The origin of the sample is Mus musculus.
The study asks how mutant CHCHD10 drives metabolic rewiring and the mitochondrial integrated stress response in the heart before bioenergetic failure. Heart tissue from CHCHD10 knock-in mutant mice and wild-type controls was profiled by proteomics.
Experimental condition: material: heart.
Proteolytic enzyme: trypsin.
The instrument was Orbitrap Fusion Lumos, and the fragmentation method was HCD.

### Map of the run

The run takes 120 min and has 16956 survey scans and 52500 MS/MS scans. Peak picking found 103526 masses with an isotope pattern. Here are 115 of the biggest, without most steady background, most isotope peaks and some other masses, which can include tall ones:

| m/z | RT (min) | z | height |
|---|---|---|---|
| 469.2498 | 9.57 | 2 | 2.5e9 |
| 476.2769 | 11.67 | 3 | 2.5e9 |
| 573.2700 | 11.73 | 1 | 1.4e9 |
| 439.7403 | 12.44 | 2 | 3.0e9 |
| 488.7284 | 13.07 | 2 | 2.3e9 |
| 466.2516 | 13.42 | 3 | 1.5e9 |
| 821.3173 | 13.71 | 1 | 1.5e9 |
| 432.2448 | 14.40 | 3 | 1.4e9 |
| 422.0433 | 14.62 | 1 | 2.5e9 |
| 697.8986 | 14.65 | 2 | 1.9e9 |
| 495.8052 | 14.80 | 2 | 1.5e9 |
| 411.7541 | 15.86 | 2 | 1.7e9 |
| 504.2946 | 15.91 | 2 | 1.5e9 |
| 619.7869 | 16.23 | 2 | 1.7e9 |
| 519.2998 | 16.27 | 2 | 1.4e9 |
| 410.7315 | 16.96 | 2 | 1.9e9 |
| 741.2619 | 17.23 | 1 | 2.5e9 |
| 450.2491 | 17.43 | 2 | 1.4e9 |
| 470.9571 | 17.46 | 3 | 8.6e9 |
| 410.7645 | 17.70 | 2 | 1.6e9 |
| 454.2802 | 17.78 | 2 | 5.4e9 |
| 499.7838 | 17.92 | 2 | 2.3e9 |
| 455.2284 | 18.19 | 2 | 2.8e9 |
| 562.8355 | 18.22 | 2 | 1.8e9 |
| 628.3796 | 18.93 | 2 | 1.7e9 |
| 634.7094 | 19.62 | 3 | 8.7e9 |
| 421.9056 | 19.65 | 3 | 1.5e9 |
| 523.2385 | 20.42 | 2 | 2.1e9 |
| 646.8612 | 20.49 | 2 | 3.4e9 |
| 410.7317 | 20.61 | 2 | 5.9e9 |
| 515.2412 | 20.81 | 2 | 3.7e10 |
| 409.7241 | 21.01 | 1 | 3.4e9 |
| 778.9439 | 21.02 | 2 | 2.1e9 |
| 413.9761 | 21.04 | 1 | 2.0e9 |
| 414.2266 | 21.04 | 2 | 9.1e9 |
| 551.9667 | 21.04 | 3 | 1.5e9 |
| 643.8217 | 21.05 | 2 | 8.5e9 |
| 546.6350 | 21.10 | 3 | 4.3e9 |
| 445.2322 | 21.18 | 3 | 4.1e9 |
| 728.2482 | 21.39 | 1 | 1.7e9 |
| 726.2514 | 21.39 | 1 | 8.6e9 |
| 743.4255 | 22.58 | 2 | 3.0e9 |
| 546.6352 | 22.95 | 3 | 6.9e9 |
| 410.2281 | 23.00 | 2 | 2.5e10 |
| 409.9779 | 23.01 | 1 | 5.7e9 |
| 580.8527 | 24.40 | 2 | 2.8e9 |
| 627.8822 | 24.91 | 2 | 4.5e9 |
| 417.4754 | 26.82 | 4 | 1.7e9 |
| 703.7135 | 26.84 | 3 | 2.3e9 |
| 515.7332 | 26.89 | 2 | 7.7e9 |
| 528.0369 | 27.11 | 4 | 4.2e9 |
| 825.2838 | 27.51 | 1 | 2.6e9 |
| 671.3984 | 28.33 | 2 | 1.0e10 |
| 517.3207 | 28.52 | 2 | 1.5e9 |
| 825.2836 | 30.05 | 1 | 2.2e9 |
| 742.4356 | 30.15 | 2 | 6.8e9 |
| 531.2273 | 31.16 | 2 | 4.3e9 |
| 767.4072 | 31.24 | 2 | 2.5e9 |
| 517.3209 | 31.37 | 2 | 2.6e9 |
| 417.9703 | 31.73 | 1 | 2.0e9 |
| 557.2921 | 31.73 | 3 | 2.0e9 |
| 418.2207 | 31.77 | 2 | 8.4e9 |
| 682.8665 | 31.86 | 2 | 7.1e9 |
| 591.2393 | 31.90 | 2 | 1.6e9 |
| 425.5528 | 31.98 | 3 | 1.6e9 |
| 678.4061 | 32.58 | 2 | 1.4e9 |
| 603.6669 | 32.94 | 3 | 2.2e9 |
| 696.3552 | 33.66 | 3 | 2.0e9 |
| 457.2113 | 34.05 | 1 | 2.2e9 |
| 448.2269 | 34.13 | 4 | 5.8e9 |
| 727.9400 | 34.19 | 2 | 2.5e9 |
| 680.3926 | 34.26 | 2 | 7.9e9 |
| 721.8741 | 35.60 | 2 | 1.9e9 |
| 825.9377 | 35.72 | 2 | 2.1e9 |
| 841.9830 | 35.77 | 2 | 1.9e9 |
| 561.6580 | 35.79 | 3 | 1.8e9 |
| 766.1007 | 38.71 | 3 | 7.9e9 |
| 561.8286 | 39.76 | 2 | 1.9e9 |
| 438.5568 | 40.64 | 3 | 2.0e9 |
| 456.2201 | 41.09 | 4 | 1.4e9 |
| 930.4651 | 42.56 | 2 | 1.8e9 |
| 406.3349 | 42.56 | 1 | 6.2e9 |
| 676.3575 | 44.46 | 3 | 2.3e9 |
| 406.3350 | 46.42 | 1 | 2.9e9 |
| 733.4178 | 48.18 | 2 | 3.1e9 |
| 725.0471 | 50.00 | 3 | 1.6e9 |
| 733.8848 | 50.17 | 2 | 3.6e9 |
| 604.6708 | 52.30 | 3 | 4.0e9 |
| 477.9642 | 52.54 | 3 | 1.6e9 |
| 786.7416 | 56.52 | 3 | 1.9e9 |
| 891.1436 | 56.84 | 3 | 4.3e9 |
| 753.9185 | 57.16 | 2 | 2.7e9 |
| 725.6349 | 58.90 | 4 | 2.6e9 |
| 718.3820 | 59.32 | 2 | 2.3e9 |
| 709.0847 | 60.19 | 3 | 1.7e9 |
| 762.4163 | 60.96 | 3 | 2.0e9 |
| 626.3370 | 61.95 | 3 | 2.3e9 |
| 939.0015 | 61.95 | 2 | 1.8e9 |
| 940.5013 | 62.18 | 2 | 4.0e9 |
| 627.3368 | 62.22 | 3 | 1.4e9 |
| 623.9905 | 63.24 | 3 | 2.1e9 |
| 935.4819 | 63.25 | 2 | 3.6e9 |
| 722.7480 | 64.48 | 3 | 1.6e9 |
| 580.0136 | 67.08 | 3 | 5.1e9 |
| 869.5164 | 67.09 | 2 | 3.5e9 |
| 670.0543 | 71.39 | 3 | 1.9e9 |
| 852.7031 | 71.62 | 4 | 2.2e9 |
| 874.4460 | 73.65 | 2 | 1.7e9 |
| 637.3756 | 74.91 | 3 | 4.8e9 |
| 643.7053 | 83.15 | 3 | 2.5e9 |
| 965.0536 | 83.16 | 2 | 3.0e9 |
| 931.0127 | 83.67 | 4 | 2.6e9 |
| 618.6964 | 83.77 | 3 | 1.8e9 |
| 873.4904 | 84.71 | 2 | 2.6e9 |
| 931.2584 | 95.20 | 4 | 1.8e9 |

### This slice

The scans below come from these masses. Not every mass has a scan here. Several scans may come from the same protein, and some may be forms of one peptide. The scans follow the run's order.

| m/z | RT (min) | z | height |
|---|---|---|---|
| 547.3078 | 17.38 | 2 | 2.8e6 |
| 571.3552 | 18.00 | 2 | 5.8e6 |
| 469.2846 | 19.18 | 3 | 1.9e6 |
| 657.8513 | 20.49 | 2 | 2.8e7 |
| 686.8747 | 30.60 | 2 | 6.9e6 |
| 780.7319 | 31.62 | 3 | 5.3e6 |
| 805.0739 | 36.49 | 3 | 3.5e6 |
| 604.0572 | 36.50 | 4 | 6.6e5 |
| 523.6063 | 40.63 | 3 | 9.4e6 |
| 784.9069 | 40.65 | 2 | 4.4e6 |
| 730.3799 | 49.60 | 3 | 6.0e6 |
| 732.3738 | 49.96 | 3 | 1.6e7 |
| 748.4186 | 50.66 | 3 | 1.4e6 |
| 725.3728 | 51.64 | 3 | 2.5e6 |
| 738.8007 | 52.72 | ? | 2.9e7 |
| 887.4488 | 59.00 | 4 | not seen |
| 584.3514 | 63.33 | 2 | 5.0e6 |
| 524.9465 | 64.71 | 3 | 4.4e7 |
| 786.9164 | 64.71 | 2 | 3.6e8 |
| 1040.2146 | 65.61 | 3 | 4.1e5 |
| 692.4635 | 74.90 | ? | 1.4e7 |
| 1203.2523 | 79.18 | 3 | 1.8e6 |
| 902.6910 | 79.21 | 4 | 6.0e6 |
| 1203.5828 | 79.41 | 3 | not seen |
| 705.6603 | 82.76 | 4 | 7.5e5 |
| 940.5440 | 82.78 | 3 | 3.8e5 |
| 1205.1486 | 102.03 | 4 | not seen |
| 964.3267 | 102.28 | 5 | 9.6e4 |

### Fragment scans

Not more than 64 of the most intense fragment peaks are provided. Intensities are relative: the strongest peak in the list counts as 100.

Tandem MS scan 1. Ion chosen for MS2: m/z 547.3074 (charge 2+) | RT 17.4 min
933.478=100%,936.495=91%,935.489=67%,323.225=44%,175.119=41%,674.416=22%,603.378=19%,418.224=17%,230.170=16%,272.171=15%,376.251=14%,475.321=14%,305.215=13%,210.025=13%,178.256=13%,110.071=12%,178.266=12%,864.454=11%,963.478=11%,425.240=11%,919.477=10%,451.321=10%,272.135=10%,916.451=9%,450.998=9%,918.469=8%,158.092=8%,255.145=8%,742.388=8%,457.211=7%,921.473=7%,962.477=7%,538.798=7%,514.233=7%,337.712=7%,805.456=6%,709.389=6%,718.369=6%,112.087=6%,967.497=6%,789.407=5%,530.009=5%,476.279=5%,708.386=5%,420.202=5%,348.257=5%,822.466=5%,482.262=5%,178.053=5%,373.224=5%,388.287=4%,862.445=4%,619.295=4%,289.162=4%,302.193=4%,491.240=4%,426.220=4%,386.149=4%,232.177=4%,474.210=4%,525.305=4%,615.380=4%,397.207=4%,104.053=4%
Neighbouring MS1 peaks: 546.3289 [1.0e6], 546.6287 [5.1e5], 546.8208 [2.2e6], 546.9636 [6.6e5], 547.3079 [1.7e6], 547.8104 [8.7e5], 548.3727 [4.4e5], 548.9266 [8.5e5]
Proposed sequence: (tmtpro)-AVQAMNR (99%)
Source protein: Guanylate kinase (Guk1, Q64520)
Matched peaks: 175.119 = y1; 289.162 = y2; 420.202 = y3; 491.240 = y4; 619.295 = y5; 718.369 = y6; 376.251 = b1; 475.321 = b2; 603.378 = b3; 674.416 = b4; 805.456 = b5; 158.092 = y1-17; 272.135 = y2-17; 474.210 = y4-17; 348.257 = a1; 538.798 = prec-17^2; 104.053 = imm M; 112.087 = imm R-17; 305.215 = cleaved tag

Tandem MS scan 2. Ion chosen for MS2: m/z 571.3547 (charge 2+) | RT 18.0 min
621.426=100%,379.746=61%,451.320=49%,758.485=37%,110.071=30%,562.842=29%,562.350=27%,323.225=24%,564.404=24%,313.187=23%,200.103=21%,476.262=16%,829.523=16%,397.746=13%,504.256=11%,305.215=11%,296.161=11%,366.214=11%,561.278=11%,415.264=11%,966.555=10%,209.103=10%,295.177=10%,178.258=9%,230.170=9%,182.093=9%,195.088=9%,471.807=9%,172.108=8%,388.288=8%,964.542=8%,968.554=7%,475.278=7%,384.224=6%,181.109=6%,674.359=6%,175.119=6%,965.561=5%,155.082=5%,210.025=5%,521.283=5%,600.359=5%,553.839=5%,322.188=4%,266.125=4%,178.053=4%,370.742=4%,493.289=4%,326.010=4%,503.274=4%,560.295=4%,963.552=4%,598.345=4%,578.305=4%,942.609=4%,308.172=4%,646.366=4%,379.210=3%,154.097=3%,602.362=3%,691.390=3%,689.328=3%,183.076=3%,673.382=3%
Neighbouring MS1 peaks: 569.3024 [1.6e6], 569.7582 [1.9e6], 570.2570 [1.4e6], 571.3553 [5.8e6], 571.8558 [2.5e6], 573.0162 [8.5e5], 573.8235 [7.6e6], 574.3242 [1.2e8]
Proposed sequence: QALAHGLK(tmtpro) (99%)
Source protein: Aconitate hydratase, mitochondrial (Aco2, Q99KI0)
Matched peaks: 451.320 = y1; 564.404 = y2; 621.426 = y3; 758.485 = y4; 379.746 = y4^2; 829.523 = y5; 415.264 = y5^2; 942.609 = y6; 471.807 = y6^2; 200.103 = b2; 313.187 = b3; 384.224 = b4; 521.283 = b5; 578.305 = b6; 691.390 = b7; 182.093 = b2-18; 183.076 = b2-17; 295.177 = b3-18; 296.161 = b3-17; 366.214 = b4-18; 503.274 = b5-18; 504.256 = b5-17; 560.295 = b6-18; 561.278 = b6-17; 673.382 = b7-18; 674.359 = b7-17; 172.108 = a2; 493.289 = a5; 562.350 = prec-18^2; 562.842 = prec-17^2; 181.109 = int. AH-28; 195.088 = int. HG; 209.103 = int. AH; 266.125 = int. AHG; 308.172 = int. HGL; 322.188 = int. LAH; 379.210 = int. LAHG; 110.071 = imm H; 305.215 = cleaved tag

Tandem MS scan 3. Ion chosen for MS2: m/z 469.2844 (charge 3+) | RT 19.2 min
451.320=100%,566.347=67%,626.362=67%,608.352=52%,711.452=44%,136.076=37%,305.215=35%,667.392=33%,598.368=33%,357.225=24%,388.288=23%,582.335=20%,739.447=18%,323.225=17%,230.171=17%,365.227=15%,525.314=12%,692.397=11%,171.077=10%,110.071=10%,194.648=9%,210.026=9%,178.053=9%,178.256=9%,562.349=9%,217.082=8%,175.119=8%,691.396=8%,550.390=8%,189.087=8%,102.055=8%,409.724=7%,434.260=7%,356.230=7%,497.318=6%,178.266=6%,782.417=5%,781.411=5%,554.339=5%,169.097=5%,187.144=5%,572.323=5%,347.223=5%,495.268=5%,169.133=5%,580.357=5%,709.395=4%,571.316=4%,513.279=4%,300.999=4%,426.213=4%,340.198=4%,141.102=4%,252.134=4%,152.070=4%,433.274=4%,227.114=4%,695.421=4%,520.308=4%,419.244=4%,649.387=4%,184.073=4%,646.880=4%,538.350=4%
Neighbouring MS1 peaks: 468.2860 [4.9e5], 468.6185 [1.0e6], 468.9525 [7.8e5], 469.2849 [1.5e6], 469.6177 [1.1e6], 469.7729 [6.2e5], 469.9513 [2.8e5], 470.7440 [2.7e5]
Proposed sequence: LSRPATITDK(tmtpro) (99%)
Source protein: Plasminogen (Plg, P20918)
Matched peaks: 451.320 = y1; 566.347 = y2; 667.392 = y3; 646.880 = y9^2; 357.225 = b3; 525.314 = b5; 626.362 = b6; 739.447 = b7; 649.387 = y3-18; 340.198 = b3-17; 608.352 = b6-18; 497.318 = a5; 598.368 = a6; 711.452 = a7; 141.102 = int. PA-28; 169.097 = int. PA; 189.087 = int. TD-28; 217.082 = int. TD; 305.215 = cleaved tag

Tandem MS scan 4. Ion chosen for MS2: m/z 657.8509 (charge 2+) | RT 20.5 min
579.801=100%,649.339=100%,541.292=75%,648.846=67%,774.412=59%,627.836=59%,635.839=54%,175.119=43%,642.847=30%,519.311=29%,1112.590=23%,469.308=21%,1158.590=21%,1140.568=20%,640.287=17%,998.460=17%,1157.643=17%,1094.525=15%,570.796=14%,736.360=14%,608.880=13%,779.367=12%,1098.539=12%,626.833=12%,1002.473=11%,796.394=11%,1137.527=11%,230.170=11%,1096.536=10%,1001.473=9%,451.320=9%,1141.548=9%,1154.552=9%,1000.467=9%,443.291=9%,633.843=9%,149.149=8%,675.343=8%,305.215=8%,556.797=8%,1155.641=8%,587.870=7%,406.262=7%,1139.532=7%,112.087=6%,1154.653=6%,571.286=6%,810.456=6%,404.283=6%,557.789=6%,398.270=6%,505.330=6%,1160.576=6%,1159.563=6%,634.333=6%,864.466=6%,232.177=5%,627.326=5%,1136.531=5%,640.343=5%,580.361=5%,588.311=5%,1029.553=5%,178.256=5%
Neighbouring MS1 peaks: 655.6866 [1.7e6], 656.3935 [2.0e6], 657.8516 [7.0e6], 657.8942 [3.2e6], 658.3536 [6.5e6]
Proposed sequence: (tmtpro)-VDVSPTSQR with a sodium ion in place of a proton (+21.982 Da) (unlocalised) (90%)
Source protein: Aconitate hydratase, mitochondrial (Aco2, Q99KI0)
Matched peaks: 175.119 = y1; 588.311 = y5; 675.343 = y6; 774.412 = y7; 404.283 = b1; 541.292 = b2; 571.286 = y5-17; 648.846 = prec-18^2; 649.339 = prec-17^2; 112.087 = imm R-17; 305.215 = cleaved tag

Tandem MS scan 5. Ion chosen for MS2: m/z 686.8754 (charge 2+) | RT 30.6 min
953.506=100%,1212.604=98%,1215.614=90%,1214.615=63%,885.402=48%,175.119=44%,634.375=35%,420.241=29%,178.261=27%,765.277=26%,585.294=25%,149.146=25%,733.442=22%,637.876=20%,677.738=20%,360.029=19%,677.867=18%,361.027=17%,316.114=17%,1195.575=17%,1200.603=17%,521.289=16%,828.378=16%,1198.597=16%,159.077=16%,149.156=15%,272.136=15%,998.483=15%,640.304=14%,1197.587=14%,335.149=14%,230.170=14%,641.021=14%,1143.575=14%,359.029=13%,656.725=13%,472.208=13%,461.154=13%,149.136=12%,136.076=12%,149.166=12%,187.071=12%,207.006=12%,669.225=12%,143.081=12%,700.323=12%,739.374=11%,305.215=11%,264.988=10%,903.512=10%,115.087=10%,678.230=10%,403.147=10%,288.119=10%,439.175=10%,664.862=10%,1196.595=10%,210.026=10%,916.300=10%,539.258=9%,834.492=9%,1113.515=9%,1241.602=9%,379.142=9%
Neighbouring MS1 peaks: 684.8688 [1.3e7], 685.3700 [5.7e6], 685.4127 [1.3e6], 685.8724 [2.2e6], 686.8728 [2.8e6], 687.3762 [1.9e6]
Proposed sequence: (tmtpro)-N(deam)TIVTSYNR (99%)
Source protein: Aconitate hydratase, mitochondrial (Aco2, Q99KI0)
Matched peaks: 175.119 = y1; 539.258 = y4; 640.304 = y5; 739.374 = y6; 953.506 = y8; 420.241 = b1; 521.289 = b2; 634.375 = b3; 733.442 = b4; 834.492 = b5; 272.136 = y2-17; 903.512 = b6-18; 677.867 = prec-18^2; 136.076 = imm Y; 305.215 = cleaved tag

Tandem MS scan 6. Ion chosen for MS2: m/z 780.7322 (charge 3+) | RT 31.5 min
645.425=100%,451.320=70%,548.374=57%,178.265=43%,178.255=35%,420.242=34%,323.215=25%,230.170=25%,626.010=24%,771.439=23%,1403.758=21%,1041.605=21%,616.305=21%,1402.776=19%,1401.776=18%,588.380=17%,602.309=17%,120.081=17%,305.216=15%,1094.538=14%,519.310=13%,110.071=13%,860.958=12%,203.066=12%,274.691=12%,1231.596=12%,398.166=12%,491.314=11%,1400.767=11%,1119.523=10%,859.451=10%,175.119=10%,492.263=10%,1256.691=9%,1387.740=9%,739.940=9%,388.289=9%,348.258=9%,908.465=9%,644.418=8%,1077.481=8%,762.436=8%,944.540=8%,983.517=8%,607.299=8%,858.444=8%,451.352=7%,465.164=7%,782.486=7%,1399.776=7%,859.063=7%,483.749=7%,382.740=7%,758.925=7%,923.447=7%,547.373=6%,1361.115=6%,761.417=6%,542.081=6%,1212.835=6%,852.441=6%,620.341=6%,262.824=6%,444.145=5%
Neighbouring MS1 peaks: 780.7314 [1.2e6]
Proposed sequence: (tmtpro)-SDFDPGQDTYQHPPK(tmtpro) (90%)
Source protein: Aconitate hydratase, mitochondrial (Aco2, Q99KI0)
Matched peaks: 451.320 = y1; 548.374 = y2; 274.691 = y2^2; 645.425 = y3; 323.215 = y3^2; 782.486 = y4; 923.447 = b6; 398.166 = int. DPGQ; 110.071 = imm H; 120.081 = imm F; 305.216 = cleaved tag

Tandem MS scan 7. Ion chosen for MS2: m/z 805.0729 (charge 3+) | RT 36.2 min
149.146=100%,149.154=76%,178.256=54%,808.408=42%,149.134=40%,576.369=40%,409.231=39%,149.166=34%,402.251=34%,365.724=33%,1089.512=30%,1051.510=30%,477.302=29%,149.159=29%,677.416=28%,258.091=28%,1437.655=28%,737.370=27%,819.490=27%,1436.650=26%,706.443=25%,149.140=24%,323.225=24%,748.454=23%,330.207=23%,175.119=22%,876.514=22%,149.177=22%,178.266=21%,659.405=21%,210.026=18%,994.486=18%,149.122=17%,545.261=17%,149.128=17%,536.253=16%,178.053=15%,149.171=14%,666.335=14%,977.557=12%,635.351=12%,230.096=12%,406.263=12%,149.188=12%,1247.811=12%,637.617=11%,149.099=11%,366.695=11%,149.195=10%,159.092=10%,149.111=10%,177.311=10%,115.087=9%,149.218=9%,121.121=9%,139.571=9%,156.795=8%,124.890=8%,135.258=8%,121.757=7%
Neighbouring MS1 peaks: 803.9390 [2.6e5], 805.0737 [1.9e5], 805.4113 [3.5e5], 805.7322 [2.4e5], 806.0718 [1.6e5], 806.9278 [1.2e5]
Proposed sequence: (tmtpro)-TAVTAAGTPC(cam)QGWAAQEPHR (99%)
Source protein: Plasminogen (Plg, P20918)
Matched peaks: 175.119 = y1; 409.231 = y3; 666.335 = y5; 737.370 = y6; 808.408 = y7; 994.486 = y8; 1051.510 = y9; 1436.650 = y12; 406.263 = b1; 477.302 = b2; 576.369 = b3; 677.416 = b4; 748.454 = b5; 819.490 = b6; 876.514 = b7; 977.557 = b8; 659.405 = b4-18; 159.092 = imm W; 1437.655 = y12 iso1

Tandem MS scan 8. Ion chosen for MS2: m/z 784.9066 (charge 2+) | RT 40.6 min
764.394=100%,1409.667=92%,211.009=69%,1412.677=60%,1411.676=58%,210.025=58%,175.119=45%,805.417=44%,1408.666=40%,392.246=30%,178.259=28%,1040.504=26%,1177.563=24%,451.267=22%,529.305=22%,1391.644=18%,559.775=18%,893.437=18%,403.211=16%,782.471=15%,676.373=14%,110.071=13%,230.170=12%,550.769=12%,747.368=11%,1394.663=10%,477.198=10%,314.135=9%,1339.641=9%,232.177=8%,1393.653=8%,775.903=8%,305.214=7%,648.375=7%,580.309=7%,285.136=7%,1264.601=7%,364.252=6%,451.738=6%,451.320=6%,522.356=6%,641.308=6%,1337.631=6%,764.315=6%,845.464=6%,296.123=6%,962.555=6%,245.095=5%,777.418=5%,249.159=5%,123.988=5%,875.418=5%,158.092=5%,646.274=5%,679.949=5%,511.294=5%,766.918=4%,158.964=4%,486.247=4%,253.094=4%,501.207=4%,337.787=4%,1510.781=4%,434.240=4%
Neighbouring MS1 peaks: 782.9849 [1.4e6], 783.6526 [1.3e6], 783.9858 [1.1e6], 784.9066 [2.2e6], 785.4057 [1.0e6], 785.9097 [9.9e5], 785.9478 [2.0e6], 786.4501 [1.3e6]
Proposed sequence: (tmtpro)-SHFEPSEYIR (99%)
Source protein: Aconitate hydratase, mitochondrial (Aco2, Q99KI0)
Matched peaks: 175.119 = y1; 451.267 = y3; 580.309 = y4; 764.394 = y6; 893.437 = y7; 1040.504 = y8; 1177.563 = y9; 392.246 = b1; 529.305 = b2; 676.373 = b3; 805.417 = b4; 451.738 = b5^2; 559.775 = b7^2; 641.308 = b8^2; 158.092 = y1-17; 434.240 = y3-17; 747.368 = y6-17; 875.418 = y7-18; 511.294 = b2-18; 486.247 = b6-18^2; 550.769 = b7-18^2; 364.252 = a1; 648.375 = a3; 777.418 = a4; 775.903 = prec-18^2; 285.136 = int. HF; 296.123 = int. EPS-18; 314.135 = int. EPS; 477.198 = int. PSEY; 110.071 = imm H; 305.214 = cleaved tag

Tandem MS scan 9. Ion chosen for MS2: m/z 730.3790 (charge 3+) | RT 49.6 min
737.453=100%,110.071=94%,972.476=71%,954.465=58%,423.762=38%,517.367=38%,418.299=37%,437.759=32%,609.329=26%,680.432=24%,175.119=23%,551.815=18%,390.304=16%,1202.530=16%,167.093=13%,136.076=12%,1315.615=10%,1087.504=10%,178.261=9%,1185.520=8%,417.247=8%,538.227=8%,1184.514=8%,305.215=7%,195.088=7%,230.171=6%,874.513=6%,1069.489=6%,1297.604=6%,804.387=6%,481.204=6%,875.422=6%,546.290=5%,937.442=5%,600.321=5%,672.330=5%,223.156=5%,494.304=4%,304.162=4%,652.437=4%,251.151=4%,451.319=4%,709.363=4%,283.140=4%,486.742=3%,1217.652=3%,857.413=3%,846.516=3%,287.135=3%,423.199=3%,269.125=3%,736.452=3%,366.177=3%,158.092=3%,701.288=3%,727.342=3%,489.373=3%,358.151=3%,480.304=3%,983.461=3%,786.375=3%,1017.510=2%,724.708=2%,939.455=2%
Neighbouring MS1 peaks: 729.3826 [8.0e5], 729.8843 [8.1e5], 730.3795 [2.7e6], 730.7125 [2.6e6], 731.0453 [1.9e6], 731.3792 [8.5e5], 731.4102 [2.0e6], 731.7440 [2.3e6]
Proposed sequence: no confident match

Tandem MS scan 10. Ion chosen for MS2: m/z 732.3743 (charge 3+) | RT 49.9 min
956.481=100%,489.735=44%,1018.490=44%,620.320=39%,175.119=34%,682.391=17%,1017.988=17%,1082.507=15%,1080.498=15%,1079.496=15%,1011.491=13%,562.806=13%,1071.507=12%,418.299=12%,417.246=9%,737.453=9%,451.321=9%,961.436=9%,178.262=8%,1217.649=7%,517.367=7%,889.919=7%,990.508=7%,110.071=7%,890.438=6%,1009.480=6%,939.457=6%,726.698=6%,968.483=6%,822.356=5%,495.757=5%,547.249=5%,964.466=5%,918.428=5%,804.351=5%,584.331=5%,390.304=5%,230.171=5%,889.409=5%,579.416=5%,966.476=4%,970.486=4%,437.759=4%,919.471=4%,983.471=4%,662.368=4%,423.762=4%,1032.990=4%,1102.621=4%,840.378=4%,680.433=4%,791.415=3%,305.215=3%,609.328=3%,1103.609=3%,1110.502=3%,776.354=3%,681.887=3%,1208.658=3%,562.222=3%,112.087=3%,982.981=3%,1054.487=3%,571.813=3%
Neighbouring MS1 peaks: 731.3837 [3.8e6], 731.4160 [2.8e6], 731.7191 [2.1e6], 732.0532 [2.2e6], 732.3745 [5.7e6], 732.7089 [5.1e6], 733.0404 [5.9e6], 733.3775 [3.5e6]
Proposed sequence: (tmtpro)-IVYGHLDDPANQEIER + a sodium ion in place of a proton (+21.982 Da) (site open) (90%)
Source protein: Aconitate hydratase, mitochondrial (Aco2, Q99KI0)
Matched peaks: 175.119 = y1; 417.246 = y3; 956.481 = y8; 547.249 = y9^2; 889.409 = y15^2; 418.299 = b1; 517.367 = b2; 680.433 = b3; 737.453 = b4; 437.759 = b5^2; 1102.621 = b7; 620.320 = b8^2; 939.457 = y8-17; 390.304 = a1; 726.698 = prec-17^3; 110.071 = imm H; 112.087 = imm R-17; 305.215 = cleaved tag; 889.919 = y15^2 iso1

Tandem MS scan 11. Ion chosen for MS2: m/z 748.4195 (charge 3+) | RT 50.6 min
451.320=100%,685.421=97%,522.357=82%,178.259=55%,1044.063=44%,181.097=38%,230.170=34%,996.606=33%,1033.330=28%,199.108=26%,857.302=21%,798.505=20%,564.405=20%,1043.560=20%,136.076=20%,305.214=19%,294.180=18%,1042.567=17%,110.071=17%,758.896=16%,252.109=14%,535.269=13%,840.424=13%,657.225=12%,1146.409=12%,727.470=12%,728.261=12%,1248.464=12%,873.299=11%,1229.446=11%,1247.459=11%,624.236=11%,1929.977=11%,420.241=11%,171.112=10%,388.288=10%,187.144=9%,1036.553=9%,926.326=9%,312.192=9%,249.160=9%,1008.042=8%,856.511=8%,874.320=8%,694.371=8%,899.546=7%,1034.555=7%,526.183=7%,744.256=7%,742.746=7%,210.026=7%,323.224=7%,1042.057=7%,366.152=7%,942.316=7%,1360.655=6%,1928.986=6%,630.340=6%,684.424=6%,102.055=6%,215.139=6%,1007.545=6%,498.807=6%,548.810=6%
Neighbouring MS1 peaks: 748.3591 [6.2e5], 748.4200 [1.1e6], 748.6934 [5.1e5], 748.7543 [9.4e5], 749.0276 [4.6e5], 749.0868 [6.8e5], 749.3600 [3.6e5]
Proposed sequence: (tmtpro)-DDK(tmtpro)EYQEYLK(tmtpro) (99%)
Source protein: RNA guanine-N7 methyltransferase activating subunit (Ramac, Q9CQY2)
Matched peaks: 451.320 = y1; 564.405 = y2; 727.470 = y3; 856.511 = y4; 420.241 = b1; 535.269 = b2; 548.810 = b4^2; 630.340 = b5^2; 694.371 = b6^2; 758.896 = b7^2; 840.424 = b8^2; 742.746 = prec-17^3; 102.055 = imm E; 136.076 = imm Y; 305.214 = cleaved tag

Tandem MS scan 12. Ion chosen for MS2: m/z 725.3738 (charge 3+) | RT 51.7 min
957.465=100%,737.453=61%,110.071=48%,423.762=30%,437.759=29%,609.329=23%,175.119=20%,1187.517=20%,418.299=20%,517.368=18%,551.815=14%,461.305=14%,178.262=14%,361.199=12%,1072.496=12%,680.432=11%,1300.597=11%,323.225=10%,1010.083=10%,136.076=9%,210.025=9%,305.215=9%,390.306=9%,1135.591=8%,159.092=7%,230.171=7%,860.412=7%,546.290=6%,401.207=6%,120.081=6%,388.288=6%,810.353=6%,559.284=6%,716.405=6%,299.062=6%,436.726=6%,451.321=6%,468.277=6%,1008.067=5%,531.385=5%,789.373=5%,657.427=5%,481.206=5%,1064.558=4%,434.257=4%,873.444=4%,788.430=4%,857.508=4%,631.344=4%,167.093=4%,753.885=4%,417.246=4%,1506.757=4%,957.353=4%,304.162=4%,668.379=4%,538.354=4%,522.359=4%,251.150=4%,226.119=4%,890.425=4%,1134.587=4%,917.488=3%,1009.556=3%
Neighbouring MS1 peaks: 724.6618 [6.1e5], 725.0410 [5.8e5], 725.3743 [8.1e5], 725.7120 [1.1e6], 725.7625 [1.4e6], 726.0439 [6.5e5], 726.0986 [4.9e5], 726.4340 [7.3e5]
Compared with scan 10, this peptide measures about 21.00 Da lighter. Recurring here: that scan's b1, b2, b3, b4, b5^2, y1 and y3.
Proposed sequence: (tmtpro)-IVYGHLDDPANQ(deam)EIER (70%) or (tmtpro)-IVYGHLDDPAN(deam)QEIER (30%)
Positional isomers that this scan does not fully resolve.
Source protein: Aconitate hydratase, mitochondrial (Aco2, Q99KI0)
Matched peaks for the leading candidate: 175.119 = y1; 304.162 = y2; 417.246 = y3; 546.290 = y4; 789.373 = y6; 860.412 = y7; 957.465 = y8; 1072.496 = y9; 1187.517 = y10; 1300.597 = y11; 418.299 = b1; 517.368 = b2; 680.432 = b3; 737.453 = b4; 437.759 = b5^2; 551.815 = b7^2; 609.329 = b8^2; 390.306 = a1; 251.150 = int. HL; 481.206 = int. HLDD; 110.071 = imm H; 136.076 = imm Y; 305.215 = cleaved tag

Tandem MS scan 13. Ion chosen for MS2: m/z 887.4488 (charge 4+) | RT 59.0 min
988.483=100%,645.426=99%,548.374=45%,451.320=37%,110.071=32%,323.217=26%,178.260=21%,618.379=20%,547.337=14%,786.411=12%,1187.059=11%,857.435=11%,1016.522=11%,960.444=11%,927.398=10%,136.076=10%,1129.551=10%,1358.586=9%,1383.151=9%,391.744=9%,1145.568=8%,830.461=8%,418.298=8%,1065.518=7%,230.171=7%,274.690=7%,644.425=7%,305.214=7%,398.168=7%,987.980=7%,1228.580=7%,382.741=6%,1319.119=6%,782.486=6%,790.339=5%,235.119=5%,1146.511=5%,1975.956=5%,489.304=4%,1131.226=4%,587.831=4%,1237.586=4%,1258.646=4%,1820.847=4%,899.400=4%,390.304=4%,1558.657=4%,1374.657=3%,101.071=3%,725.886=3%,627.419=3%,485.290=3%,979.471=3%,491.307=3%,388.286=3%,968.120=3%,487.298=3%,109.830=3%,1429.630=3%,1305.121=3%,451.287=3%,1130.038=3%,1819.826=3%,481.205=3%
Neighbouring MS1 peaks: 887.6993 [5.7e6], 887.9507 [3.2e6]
Relative to scan 6, the neutral mass is about 1206.59 Da heavier. Recurring here: scan 6's y1, y2, y2^2, y3, y3^2 and y4.
Proposed sequence: (tmtpro)-LEAPDADELPRSDFDPGQDTYQHPPK(tmtpro) (99%)
Source protein: Aconitate hydratase, mitochondrial (Aco2, Q99KI0)
Matched peaks: 451.320 = y1; 548.374 = y2; 274.690 = y2^2; 645.426 = y3; 323.217 = y3^2; 782.486 = y4; 391.744 = y4^2; 587.831 = y7^2; 786.411 = y11^2; 418.298 = b1; 547.337 = b2; 618.379 = b3; 830.461 = b5; 1016.522 = b7; 1145.568 = b8; 1258.646 = b9; 857.435 = b13^2; 1975.956 = b15; 988.483 = b15^2; 1065.518 = b17^2; 1129.551 = b18^2; 1187.059 = b19^2; 1237.586 = b20^2; 1319.119 = b21^2; 1383.151 = b22^2; 968.120 = b23^3; 627.419 = y3-18; 979.471 = b15-18^2; 1228.580 = b20-18^2; 390.304 = a1; 235.119 = int. HP; 398.168 = int. DPGQ; 101.071 = imm Q; 110.071 = imm H; 136.076 = imm Y; 305.214 = cleaved tag

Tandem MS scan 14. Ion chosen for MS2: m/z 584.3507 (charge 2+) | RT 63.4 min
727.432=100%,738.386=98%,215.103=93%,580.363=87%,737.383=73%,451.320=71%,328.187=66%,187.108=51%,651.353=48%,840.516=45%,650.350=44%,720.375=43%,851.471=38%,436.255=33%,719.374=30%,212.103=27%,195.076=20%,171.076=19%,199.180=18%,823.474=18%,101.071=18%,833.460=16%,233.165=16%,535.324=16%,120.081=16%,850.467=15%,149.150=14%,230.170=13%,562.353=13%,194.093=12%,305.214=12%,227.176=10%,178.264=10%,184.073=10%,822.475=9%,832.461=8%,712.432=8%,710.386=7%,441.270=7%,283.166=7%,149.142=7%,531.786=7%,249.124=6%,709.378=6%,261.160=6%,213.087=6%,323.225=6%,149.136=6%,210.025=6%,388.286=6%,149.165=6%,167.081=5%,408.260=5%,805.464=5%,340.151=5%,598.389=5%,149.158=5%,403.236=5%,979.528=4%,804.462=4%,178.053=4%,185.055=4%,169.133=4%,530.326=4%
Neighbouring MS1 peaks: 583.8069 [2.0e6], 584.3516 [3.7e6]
Proposed sequence: DVILFEK(tmtpro) (98%)
Source protein: Plasminogen (Plg, P20918)
Matched peaks: 451.320 = y1; 580.363 = y2; 727.432 = y3; 840.516 = y4; 215.103 = b2; 328.187 = b3; 441.270 = b4; 562.353 = y2-18; 187.108 = a2; 199.180 = int. IL-28; 227.176 = int. IL; 233.165 = int. LF-28; 261.160 = int. LF; 120.081 = imm F; 305.214 = cleaved tag

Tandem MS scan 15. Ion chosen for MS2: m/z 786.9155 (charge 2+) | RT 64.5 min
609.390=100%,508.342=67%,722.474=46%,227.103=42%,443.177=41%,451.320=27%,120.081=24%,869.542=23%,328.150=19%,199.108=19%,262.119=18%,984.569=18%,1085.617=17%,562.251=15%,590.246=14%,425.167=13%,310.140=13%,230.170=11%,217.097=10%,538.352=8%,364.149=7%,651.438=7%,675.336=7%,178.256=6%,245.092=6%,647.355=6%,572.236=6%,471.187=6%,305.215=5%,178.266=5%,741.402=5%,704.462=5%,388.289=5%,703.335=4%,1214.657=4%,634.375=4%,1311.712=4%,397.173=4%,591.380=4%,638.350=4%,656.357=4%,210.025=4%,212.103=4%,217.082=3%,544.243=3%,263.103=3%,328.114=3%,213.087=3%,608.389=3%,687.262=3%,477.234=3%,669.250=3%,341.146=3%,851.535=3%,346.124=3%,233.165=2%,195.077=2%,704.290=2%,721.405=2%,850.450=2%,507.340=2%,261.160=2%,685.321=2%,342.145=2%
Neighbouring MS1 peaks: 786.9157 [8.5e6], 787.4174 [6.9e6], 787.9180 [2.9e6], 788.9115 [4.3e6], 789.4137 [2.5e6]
Proposed sequence: FNPETDFLTGK(tmtpro) (99%)
Source protein: Aconitate hydratase, mitochondrial (Aco2, Q99KI0)
Matched peaks: 451.320 = y1; 508.342 = y2; 609.390 = y3; 722.474 = y4; 869.542 = y5; 984.569 = y6; 1085.617 = y7; 1214.657 = y8; 1311.712 = y9; 656.357 = y9^2; 262.119 = b2; 704.290 = b6; 591.380 = y3-18; 704.462 = y4-18; 851.535 = y5-18; 647.355 = y9-18^2; 245.092 = b2-17; 342.145 = b3-17; 471.187 = b4-17; 572.236 = b5-17; 687.262 = b6-17; 199.108 = int. PE-28; 212.103 = int. NP; 217.082 = int. TD; 227.103 = int. PE; 233.165 = int. FL-28; 261.160 = int. FL; 263.103 = int. DF; 310.140 = int. PET-18; 328.114 = int. ETD-18; 328.150 = int. PET; 341.146 = int. NPE; 346.124 = int. ETD; 364.149 = int. TDF; 443.177 = int. PETD; 477.234 = int. TDFL; 590.246 = int. PETDF; 703.335 = int. PETDFL; 120.081 = imm F; 305.215 = cleaved tag

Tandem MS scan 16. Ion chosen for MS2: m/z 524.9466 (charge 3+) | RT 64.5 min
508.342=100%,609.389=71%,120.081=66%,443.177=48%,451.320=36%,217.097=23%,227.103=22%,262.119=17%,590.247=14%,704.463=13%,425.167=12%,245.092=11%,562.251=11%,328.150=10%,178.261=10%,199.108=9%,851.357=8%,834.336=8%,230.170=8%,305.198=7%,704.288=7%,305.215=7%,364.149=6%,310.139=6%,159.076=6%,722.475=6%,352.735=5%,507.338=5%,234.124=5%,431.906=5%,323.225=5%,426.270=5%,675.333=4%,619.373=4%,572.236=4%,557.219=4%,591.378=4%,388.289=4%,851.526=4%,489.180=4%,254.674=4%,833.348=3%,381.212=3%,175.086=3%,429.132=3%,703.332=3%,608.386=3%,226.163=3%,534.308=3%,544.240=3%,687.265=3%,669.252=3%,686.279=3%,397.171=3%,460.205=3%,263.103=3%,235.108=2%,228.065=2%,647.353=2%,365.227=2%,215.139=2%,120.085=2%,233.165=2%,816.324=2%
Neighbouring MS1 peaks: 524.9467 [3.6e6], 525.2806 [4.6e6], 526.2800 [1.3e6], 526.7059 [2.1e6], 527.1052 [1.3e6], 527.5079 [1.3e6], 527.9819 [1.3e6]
Same neutral mass as scan 15, in a different charge state and at about the same time. Recurring here: that scan's b2, b6, y1, y2, y3 and y4.
Proposed sequence: FNPETDFLTGK(tmtpro) (99%)
Source protein: Aconitate hydratase, mitochondrial (Aco2, Q99KI0)
Matched peaks: 451.320 = y1; 226.163 = y1^2; 508.342 = y2; 254.674 = y2^2; 609.389 = y3; 305.198 = y3^2; 722.475 = y4; 262.119 = b2; 704.288 = b6; 851.357 = b7; 591.378 = y3-18; 704.463 = y4-18; 352.735 = y4-18^2; 851.526 = y5-18; 426.270 = y5-18^2; 534.308 = y7-18^2; 647.353 = y9-18^2; 245.092 = b2-17; 572.236 = b5-17; 686.279 = b6-18; 687.265 = b6-17; 833.348 = b7-18; 834.336 = b7-17; 234.124 = a2; 159.076 = int. TG; 199.108 = int. PE-28; 215.139 = int. LT; 227.103 = int. PE; 235.108 = int. DF-28; 263.103 = int. DF; 310.139 = int. PET-18; 328.150 = int. PET; 364.149 = int. TDF; 443.177 = int. PETD; 590.247 = int. PETDF; 703.332 = int. PETDFL; 120.081 = imm F; 305.215 = cleaved tag

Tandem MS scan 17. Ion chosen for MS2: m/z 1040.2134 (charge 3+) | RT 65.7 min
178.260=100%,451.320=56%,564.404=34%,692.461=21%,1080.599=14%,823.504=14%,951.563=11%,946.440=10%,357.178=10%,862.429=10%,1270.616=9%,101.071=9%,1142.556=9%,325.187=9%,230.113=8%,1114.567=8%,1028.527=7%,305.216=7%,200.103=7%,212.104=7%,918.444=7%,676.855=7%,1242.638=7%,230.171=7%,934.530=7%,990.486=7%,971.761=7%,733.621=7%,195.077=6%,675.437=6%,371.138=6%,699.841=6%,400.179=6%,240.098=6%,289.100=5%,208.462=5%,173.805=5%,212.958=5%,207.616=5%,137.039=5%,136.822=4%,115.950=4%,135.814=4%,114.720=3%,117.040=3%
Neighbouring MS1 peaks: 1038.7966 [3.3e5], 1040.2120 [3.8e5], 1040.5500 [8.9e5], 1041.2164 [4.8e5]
Proposed sequence: NPSTNFREPVQQLTQAQVEQMQLK(tmtpro) (99%)
Source protein: Spermidine synthase (Srm, Q64674)
Matched peaks: 451.320 = y1; 564.404 = y2; 692.461 = y3; 823.504 = y4; 951.563 = y5; 1080.599 = y6; 212.104 = b2; 400.179 = b4; 946.440 = b8; 1142.556 = b10; 1270.616 = b11; 699.841 = b12^2; 675.437 = y3-17; 934.530 = y5-17; 195.077 = b2-17; 862.429 = b15-17^2; 918.444 = a8; 1114.567 = a10; 200.103 = int. QA; 230.113 = int. TQ; 325.187 = int. PVQ; 357.178 = int. QVE; 101.071 = imm Q; 305.216 = cleaved tag

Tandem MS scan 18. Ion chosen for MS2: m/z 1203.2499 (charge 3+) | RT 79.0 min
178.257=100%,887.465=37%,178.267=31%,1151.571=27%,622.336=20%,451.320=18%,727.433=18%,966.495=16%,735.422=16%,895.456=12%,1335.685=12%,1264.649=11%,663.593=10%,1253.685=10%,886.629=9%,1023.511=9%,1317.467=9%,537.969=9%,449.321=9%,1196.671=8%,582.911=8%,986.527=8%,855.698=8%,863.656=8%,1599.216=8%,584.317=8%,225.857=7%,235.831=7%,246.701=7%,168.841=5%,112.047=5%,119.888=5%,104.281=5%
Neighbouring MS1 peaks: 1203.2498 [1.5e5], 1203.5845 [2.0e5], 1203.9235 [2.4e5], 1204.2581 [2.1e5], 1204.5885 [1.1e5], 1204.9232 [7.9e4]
Proposed sequence: (tmtpro)-STELC(cam)AGQLAGGVDSC(cam)QGDSGGPLVC(cam)FEK(tmtpro) (99%)
Source protein: Plasminogen (Plg, P20918)
Matched peaks: 451.320 = y1; 727.433 = y3; 887.465 = y4; 986.527 = y5; 1196.671 = y7; 1253.685 = y8; 622.336 = b3; 735.422 = b4; 895.456 = b5; 966.495 = b6; 1023.511 = b7; 1151.571 = b8; 1264.649 = b9; 1335.685 = b10

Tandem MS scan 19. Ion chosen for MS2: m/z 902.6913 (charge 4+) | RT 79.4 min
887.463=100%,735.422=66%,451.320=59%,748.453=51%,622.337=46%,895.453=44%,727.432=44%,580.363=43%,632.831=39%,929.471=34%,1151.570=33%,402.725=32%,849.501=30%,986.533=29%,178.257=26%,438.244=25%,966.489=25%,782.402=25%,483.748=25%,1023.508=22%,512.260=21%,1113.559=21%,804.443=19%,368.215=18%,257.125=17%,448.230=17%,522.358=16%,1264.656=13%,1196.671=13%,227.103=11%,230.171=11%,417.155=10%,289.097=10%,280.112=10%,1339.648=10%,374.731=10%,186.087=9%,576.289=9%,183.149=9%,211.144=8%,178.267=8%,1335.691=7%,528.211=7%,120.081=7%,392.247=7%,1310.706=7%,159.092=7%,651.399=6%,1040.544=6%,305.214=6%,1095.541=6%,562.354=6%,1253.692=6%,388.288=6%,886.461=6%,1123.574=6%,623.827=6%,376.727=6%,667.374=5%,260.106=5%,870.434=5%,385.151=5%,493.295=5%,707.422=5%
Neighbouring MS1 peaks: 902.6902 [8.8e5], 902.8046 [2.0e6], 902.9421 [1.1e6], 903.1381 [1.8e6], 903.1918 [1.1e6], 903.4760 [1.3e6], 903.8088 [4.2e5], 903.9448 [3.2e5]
The same neutral mass as scan 18, in a different charge state and at about the same time. Recurring here: that scan's b9, b10, y1, y3, y4, y5, y7 and y8.
Proposed sequence: (tmtpro)-STELC(cam)AGQLAGGVDSC(cam)QGDSGGPLVC(cam)FEK(tmtpro) (99%)
Source protein: Plasminogen (Plg, P20918)
Matched peaks: 451.320 = y1; 580.363 = y2; 727.432 = y3; 887.463 = y4; 986.533 = y5; 1196.671 = y7; 1253.692 = y8; 1310.706 = y9; 392.247 = b1; 493.295 = b2; 622.337 = b3; 735.422 = b4; 895.453 = b5; 966.489 = b6; 1023.508 = b7; 1151.570 = b8; 1264.656 = b9; 1335.691 = b10; 562.354 = y2-18; 870.434 = y4-17; 1123.574 = a8; 183.149 = int. PL-28; 186.087 = int. GQ; 211.144 = int. PL; 257.125 = int. AGQ; 260.106 = int. VC(cam); 289.097 = int. C(cam)Q; 417.155 = int. C(cam)AGQ; 120.081 = imm F; 305.214 = cleaved tag

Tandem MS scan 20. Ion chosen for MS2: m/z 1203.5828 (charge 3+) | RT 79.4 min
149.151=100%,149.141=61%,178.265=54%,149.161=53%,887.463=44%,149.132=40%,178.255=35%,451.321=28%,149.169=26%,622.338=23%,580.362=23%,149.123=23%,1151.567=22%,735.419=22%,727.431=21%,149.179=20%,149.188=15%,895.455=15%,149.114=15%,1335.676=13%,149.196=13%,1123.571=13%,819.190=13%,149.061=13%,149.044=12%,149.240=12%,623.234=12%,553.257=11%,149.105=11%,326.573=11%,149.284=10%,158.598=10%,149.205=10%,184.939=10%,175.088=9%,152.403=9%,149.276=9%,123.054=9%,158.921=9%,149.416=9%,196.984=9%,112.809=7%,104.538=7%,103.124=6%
Proposed sequence: (tmtpro)-STELC(cam)AGQLAGGVDSC(cam)QGDSGGPLVC(cam)FEK(tmtpro) at M+1 (85%)
Source protein: Plasminogen (Plg, P20918)
Matched peaks: 451.321 = y1; 580.362 = y2; 727.431 = y3; 887.463 = y4; 622.338 = b3; 735.419 = b4; 895.455 = b5; 1151.567 = b8; 1335.676 = b10; 1123.571 = a8

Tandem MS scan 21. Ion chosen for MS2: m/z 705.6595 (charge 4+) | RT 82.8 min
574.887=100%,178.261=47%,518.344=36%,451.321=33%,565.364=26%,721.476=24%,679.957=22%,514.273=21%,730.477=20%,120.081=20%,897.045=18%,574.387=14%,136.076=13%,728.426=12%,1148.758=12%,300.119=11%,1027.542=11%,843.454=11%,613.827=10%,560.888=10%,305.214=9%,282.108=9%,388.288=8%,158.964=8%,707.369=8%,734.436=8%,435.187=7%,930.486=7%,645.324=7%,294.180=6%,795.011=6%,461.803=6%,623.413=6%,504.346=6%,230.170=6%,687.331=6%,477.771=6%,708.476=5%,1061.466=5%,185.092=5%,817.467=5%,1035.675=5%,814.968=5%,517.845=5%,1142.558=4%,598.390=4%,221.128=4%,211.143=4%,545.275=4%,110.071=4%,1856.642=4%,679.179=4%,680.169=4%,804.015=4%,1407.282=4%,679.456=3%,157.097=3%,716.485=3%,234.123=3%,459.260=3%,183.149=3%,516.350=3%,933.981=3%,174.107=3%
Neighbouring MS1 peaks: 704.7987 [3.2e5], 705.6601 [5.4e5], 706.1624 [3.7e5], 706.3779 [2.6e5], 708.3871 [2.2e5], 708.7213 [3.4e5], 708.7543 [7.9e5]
Proposed sequence: (tmtpro)-K(tmtpro)QGLLPLTFADPSDYNK(tmtpro) (99%)
Source protein: Aconitate hydratase, mitochondrial (Aco2, Q99KI0)
Matched peaks: 451.321 = y1; 565.364 = y2; 728.426 = y3; 843.454 = y4; 930.486 = y5; 1027.542 = y6; 514.273 = y6^2; 1142.558 = y7; 461.803 = b3^2; 1035.675 = b4; 518.344 = b4^2; 1148.758 = b5; 574.887 = b5^2; 623.413 = b6^2; 679.957 = b7^2; 730.477 = b8^2; 804.015 = b9^2; 897.045 = b11^2; 721.476 = b8-18^2; 795.011 = b9-18^2; 157.097 = int. PS-28; 183.149 = int. LP-28; 185.092 = int. PS; 211.143 = int. LP; 282.108 = int. DPS-18; 300.119 = int. DPS; 435.187 = int. TFAD; 459.260 = int. PLTF; 645.324 = int. PLTFAD; 120.081 = imm F; 136.076 = imm Y; 305.214 = cleaved tag

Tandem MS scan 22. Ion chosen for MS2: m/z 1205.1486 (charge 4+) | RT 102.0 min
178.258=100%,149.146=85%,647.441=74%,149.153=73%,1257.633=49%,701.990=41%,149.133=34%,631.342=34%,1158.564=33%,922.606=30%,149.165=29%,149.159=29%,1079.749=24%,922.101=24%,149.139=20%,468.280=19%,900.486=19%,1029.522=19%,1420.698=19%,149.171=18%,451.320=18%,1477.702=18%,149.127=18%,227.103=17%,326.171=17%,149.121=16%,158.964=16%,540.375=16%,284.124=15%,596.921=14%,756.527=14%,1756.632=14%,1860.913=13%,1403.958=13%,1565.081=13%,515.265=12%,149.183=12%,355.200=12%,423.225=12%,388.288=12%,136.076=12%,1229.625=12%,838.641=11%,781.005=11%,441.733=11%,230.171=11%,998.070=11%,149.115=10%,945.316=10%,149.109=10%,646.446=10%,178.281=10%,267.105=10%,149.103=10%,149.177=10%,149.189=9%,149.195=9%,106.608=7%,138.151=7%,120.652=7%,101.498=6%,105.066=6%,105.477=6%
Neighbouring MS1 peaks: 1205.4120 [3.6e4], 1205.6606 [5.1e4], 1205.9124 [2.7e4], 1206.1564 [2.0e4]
Proposed sequence: (tmtpro)-YYPTAEEVYGPEVETIVQEEDTQPLTEPIIK(tmtpro)PVK(tmtpro) (90%)
Source protein: 116 kDa U5 small nuclear ribonucleoprotein component (Eftud2, O08810)
Matched peaks: 451.320 = y1; 647.441 = y3; 1079.749 = y4; 540.375 = y4^2; 596.921 = y5^2; 701.990 = y7^2; 922.101 = y11^2; 468.280 = b1; 631.342 = b2; 900.486 = b5; 1029.522 = b6; 1158.564 = b7; 1257.633 = b8; 1420.698 = b9; 1477.702 = b10; 284.124 = int. GPE; 326.171 = int. PEV; 756.527 = int. PIIK(tmtpro); 136.076 = imm Y; 922.606 = y11^2 iso1

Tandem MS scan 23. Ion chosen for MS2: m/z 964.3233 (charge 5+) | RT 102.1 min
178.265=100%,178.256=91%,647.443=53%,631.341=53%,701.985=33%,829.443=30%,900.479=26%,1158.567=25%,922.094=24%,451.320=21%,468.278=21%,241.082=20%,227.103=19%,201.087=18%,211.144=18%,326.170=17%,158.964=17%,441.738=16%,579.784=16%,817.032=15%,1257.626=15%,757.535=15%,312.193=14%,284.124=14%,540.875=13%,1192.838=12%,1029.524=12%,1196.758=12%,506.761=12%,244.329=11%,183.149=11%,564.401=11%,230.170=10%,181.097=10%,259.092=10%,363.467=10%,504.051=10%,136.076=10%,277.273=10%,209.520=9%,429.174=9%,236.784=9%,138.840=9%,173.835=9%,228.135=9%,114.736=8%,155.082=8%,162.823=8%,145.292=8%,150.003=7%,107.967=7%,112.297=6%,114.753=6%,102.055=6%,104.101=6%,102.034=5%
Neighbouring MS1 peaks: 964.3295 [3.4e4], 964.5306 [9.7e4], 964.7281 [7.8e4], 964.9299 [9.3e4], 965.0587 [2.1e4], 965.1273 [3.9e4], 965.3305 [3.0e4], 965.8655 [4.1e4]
Same neutral mass as scan 22, in a different charge state and at about the same time. Recurring here: scan 22's b5, b6, b7, b8, y1, y3, y7^2 and y11^2.
Proposed sequence: (tmtpro)-YYPTAEEVYGPEVETIVQEEDTQPLTEPIIK(tmtpro)PVK(tmtpro) (90%)
Source protein: 116 kDa U5 small nuclear ribonucleoprotein component (Eftud2, O08810)
Matched peaks: 451.320 = y1; 647.443 = y3; 1192.838 = y5; 701.985 = y7^2; 817.032 = y9^2; 922.094 = y11^2; 468.278 = b1; 631.341 = b2; 829.443 = b4; 900.479 = b5; 1029.524 = b6; 1158.567 = b7; 1257.626 = b8; 284.124 = int. GPE; 312.193 = int. PLT; 326.170 = int. PEV; 102.055 = imm E; 136.076 = imm Y

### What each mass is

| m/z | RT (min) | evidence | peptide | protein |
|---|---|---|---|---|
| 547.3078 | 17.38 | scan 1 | (tmtpro)-AVQAMNR | Guk1 |
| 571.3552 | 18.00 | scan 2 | QALAHGLK(tmtpro) | Aco2 |
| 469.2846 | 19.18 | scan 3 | LSRPATITDK(tmtpro) | Plg |
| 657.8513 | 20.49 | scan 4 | (tmtpro)-VDVSPTSQR, carrying a sodium ion in place of a proton (+21.982 Da) at an undetermined site | Aco2 |
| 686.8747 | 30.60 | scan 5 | (tmtpro)-N(deam)TIVTSYNR | Aco2 |
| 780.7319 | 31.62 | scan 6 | (tmtpro)-SDFDPGQDTYQHPPK(tmtpro) | Aco2 |
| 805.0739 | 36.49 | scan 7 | (tmtpro)-TAVTAAGTPC(cam)QGWAAQEPHR | Plg |
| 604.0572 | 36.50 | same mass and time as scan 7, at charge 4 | (tmtpro)-TAVTAAGTPC(cam)QGWAAQEPHR | Plg |
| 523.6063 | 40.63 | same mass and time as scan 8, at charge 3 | (tmtpro)-SHFEPSEYIR | Aco2 |
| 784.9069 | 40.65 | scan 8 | (tmtpro)-SHFEPSEYIR | Aco2 |
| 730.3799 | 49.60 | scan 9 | no label | - |
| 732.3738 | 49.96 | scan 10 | (tmtpro)-IVYGHLDDPANQEIER with a sodium ion in place of a proton (+21.982 Da) (unlocalised) | Aco2 |
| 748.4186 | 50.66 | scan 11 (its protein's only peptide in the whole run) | (tmtpro)-DDK(tmtpro)EYQEYLK(tmtpro) | Ramac (rests on one peptide) |
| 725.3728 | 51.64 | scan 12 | (tmtpro)-IVYGHLDDPANQ(deam)EIER (site uncertain) | Aco2 |
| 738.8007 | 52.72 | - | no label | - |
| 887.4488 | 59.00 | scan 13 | (tmtpro)-LEAPDADELPRSDFDPGQDTYQHPPK(tmtpro) | Aco2 |
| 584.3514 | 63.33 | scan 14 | DVILFEK(tmtpro) | Plg |
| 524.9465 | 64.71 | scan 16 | FNPETDFLTGK(tmtpro) | Aco2 |
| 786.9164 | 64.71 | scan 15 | FNPETDFLTGK(tmtpro) | Aco2 |
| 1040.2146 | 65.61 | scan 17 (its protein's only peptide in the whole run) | NPSTNFREPVQQLTQAQVEQMQLK(tmtpro) | Srm (rests on one peptide) |
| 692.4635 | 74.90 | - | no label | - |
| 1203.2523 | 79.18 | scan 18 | (tmtpro)-STELC(cam)AGQLAGGVDSC(cam)QGDSGGPLVC(cam)FEK(tmtpro) | Plg |
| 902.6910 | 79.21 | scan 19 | (tmtpro)-STELC(cam)AGQLAGGVDSC(cam)QGDSGGPLVC(cam)FEK(tmtpro) | Plg |
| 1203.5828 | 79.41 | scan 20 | (tmtpro)-STELC(cam)AGQLAGGVDSC(cam)QGDSGGPLVC(cam)FEK(tmtpro) at M+1 | Plg |
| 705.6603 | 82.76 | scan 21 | (tmtpro)-K(tmtpro)QGLLPLTFADPSDYNK(tmtpro) | Aco2 |
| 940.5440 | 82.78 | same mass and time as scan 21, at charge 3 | (tmtpro)-K(tmtpro)QGLLPLTFADPSDYNK(tmtpro) | Aco2 |
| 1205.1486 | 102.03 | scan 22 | (tmtpro)-YYPTAEEVYGPEVETIVQEEDTQPLTEPIIK(tmtpro)PVK(tmtpro) | Eftud2 |
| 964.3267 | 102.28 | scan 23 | (tmtpro)-YYPTAEEVYGPEVETIVQEEDTQPLTEPIIK(tmtpro)PVK(tmtpro) | Eftud2 |

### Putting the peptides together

- Scans 2, 4, 5, 6, 8, 10, 12, 13, 15, 16 and 21: 9 peptides of Aconitate hydratase, mitochondrial (Aco2, Q99KI0). These scans cover residues 35-44, 69-84, 402-409, 466-474, 507-517, 524-549, 556-564 and 701-717 of its 780 residues.
- Scans 3, 7, 14, 18, 19 and 20: 4 peptides of Plasminogen (Plg, P20918). These scans cover residues 90-96, 493-512, 673-682 and 743-771 of its 812 residues.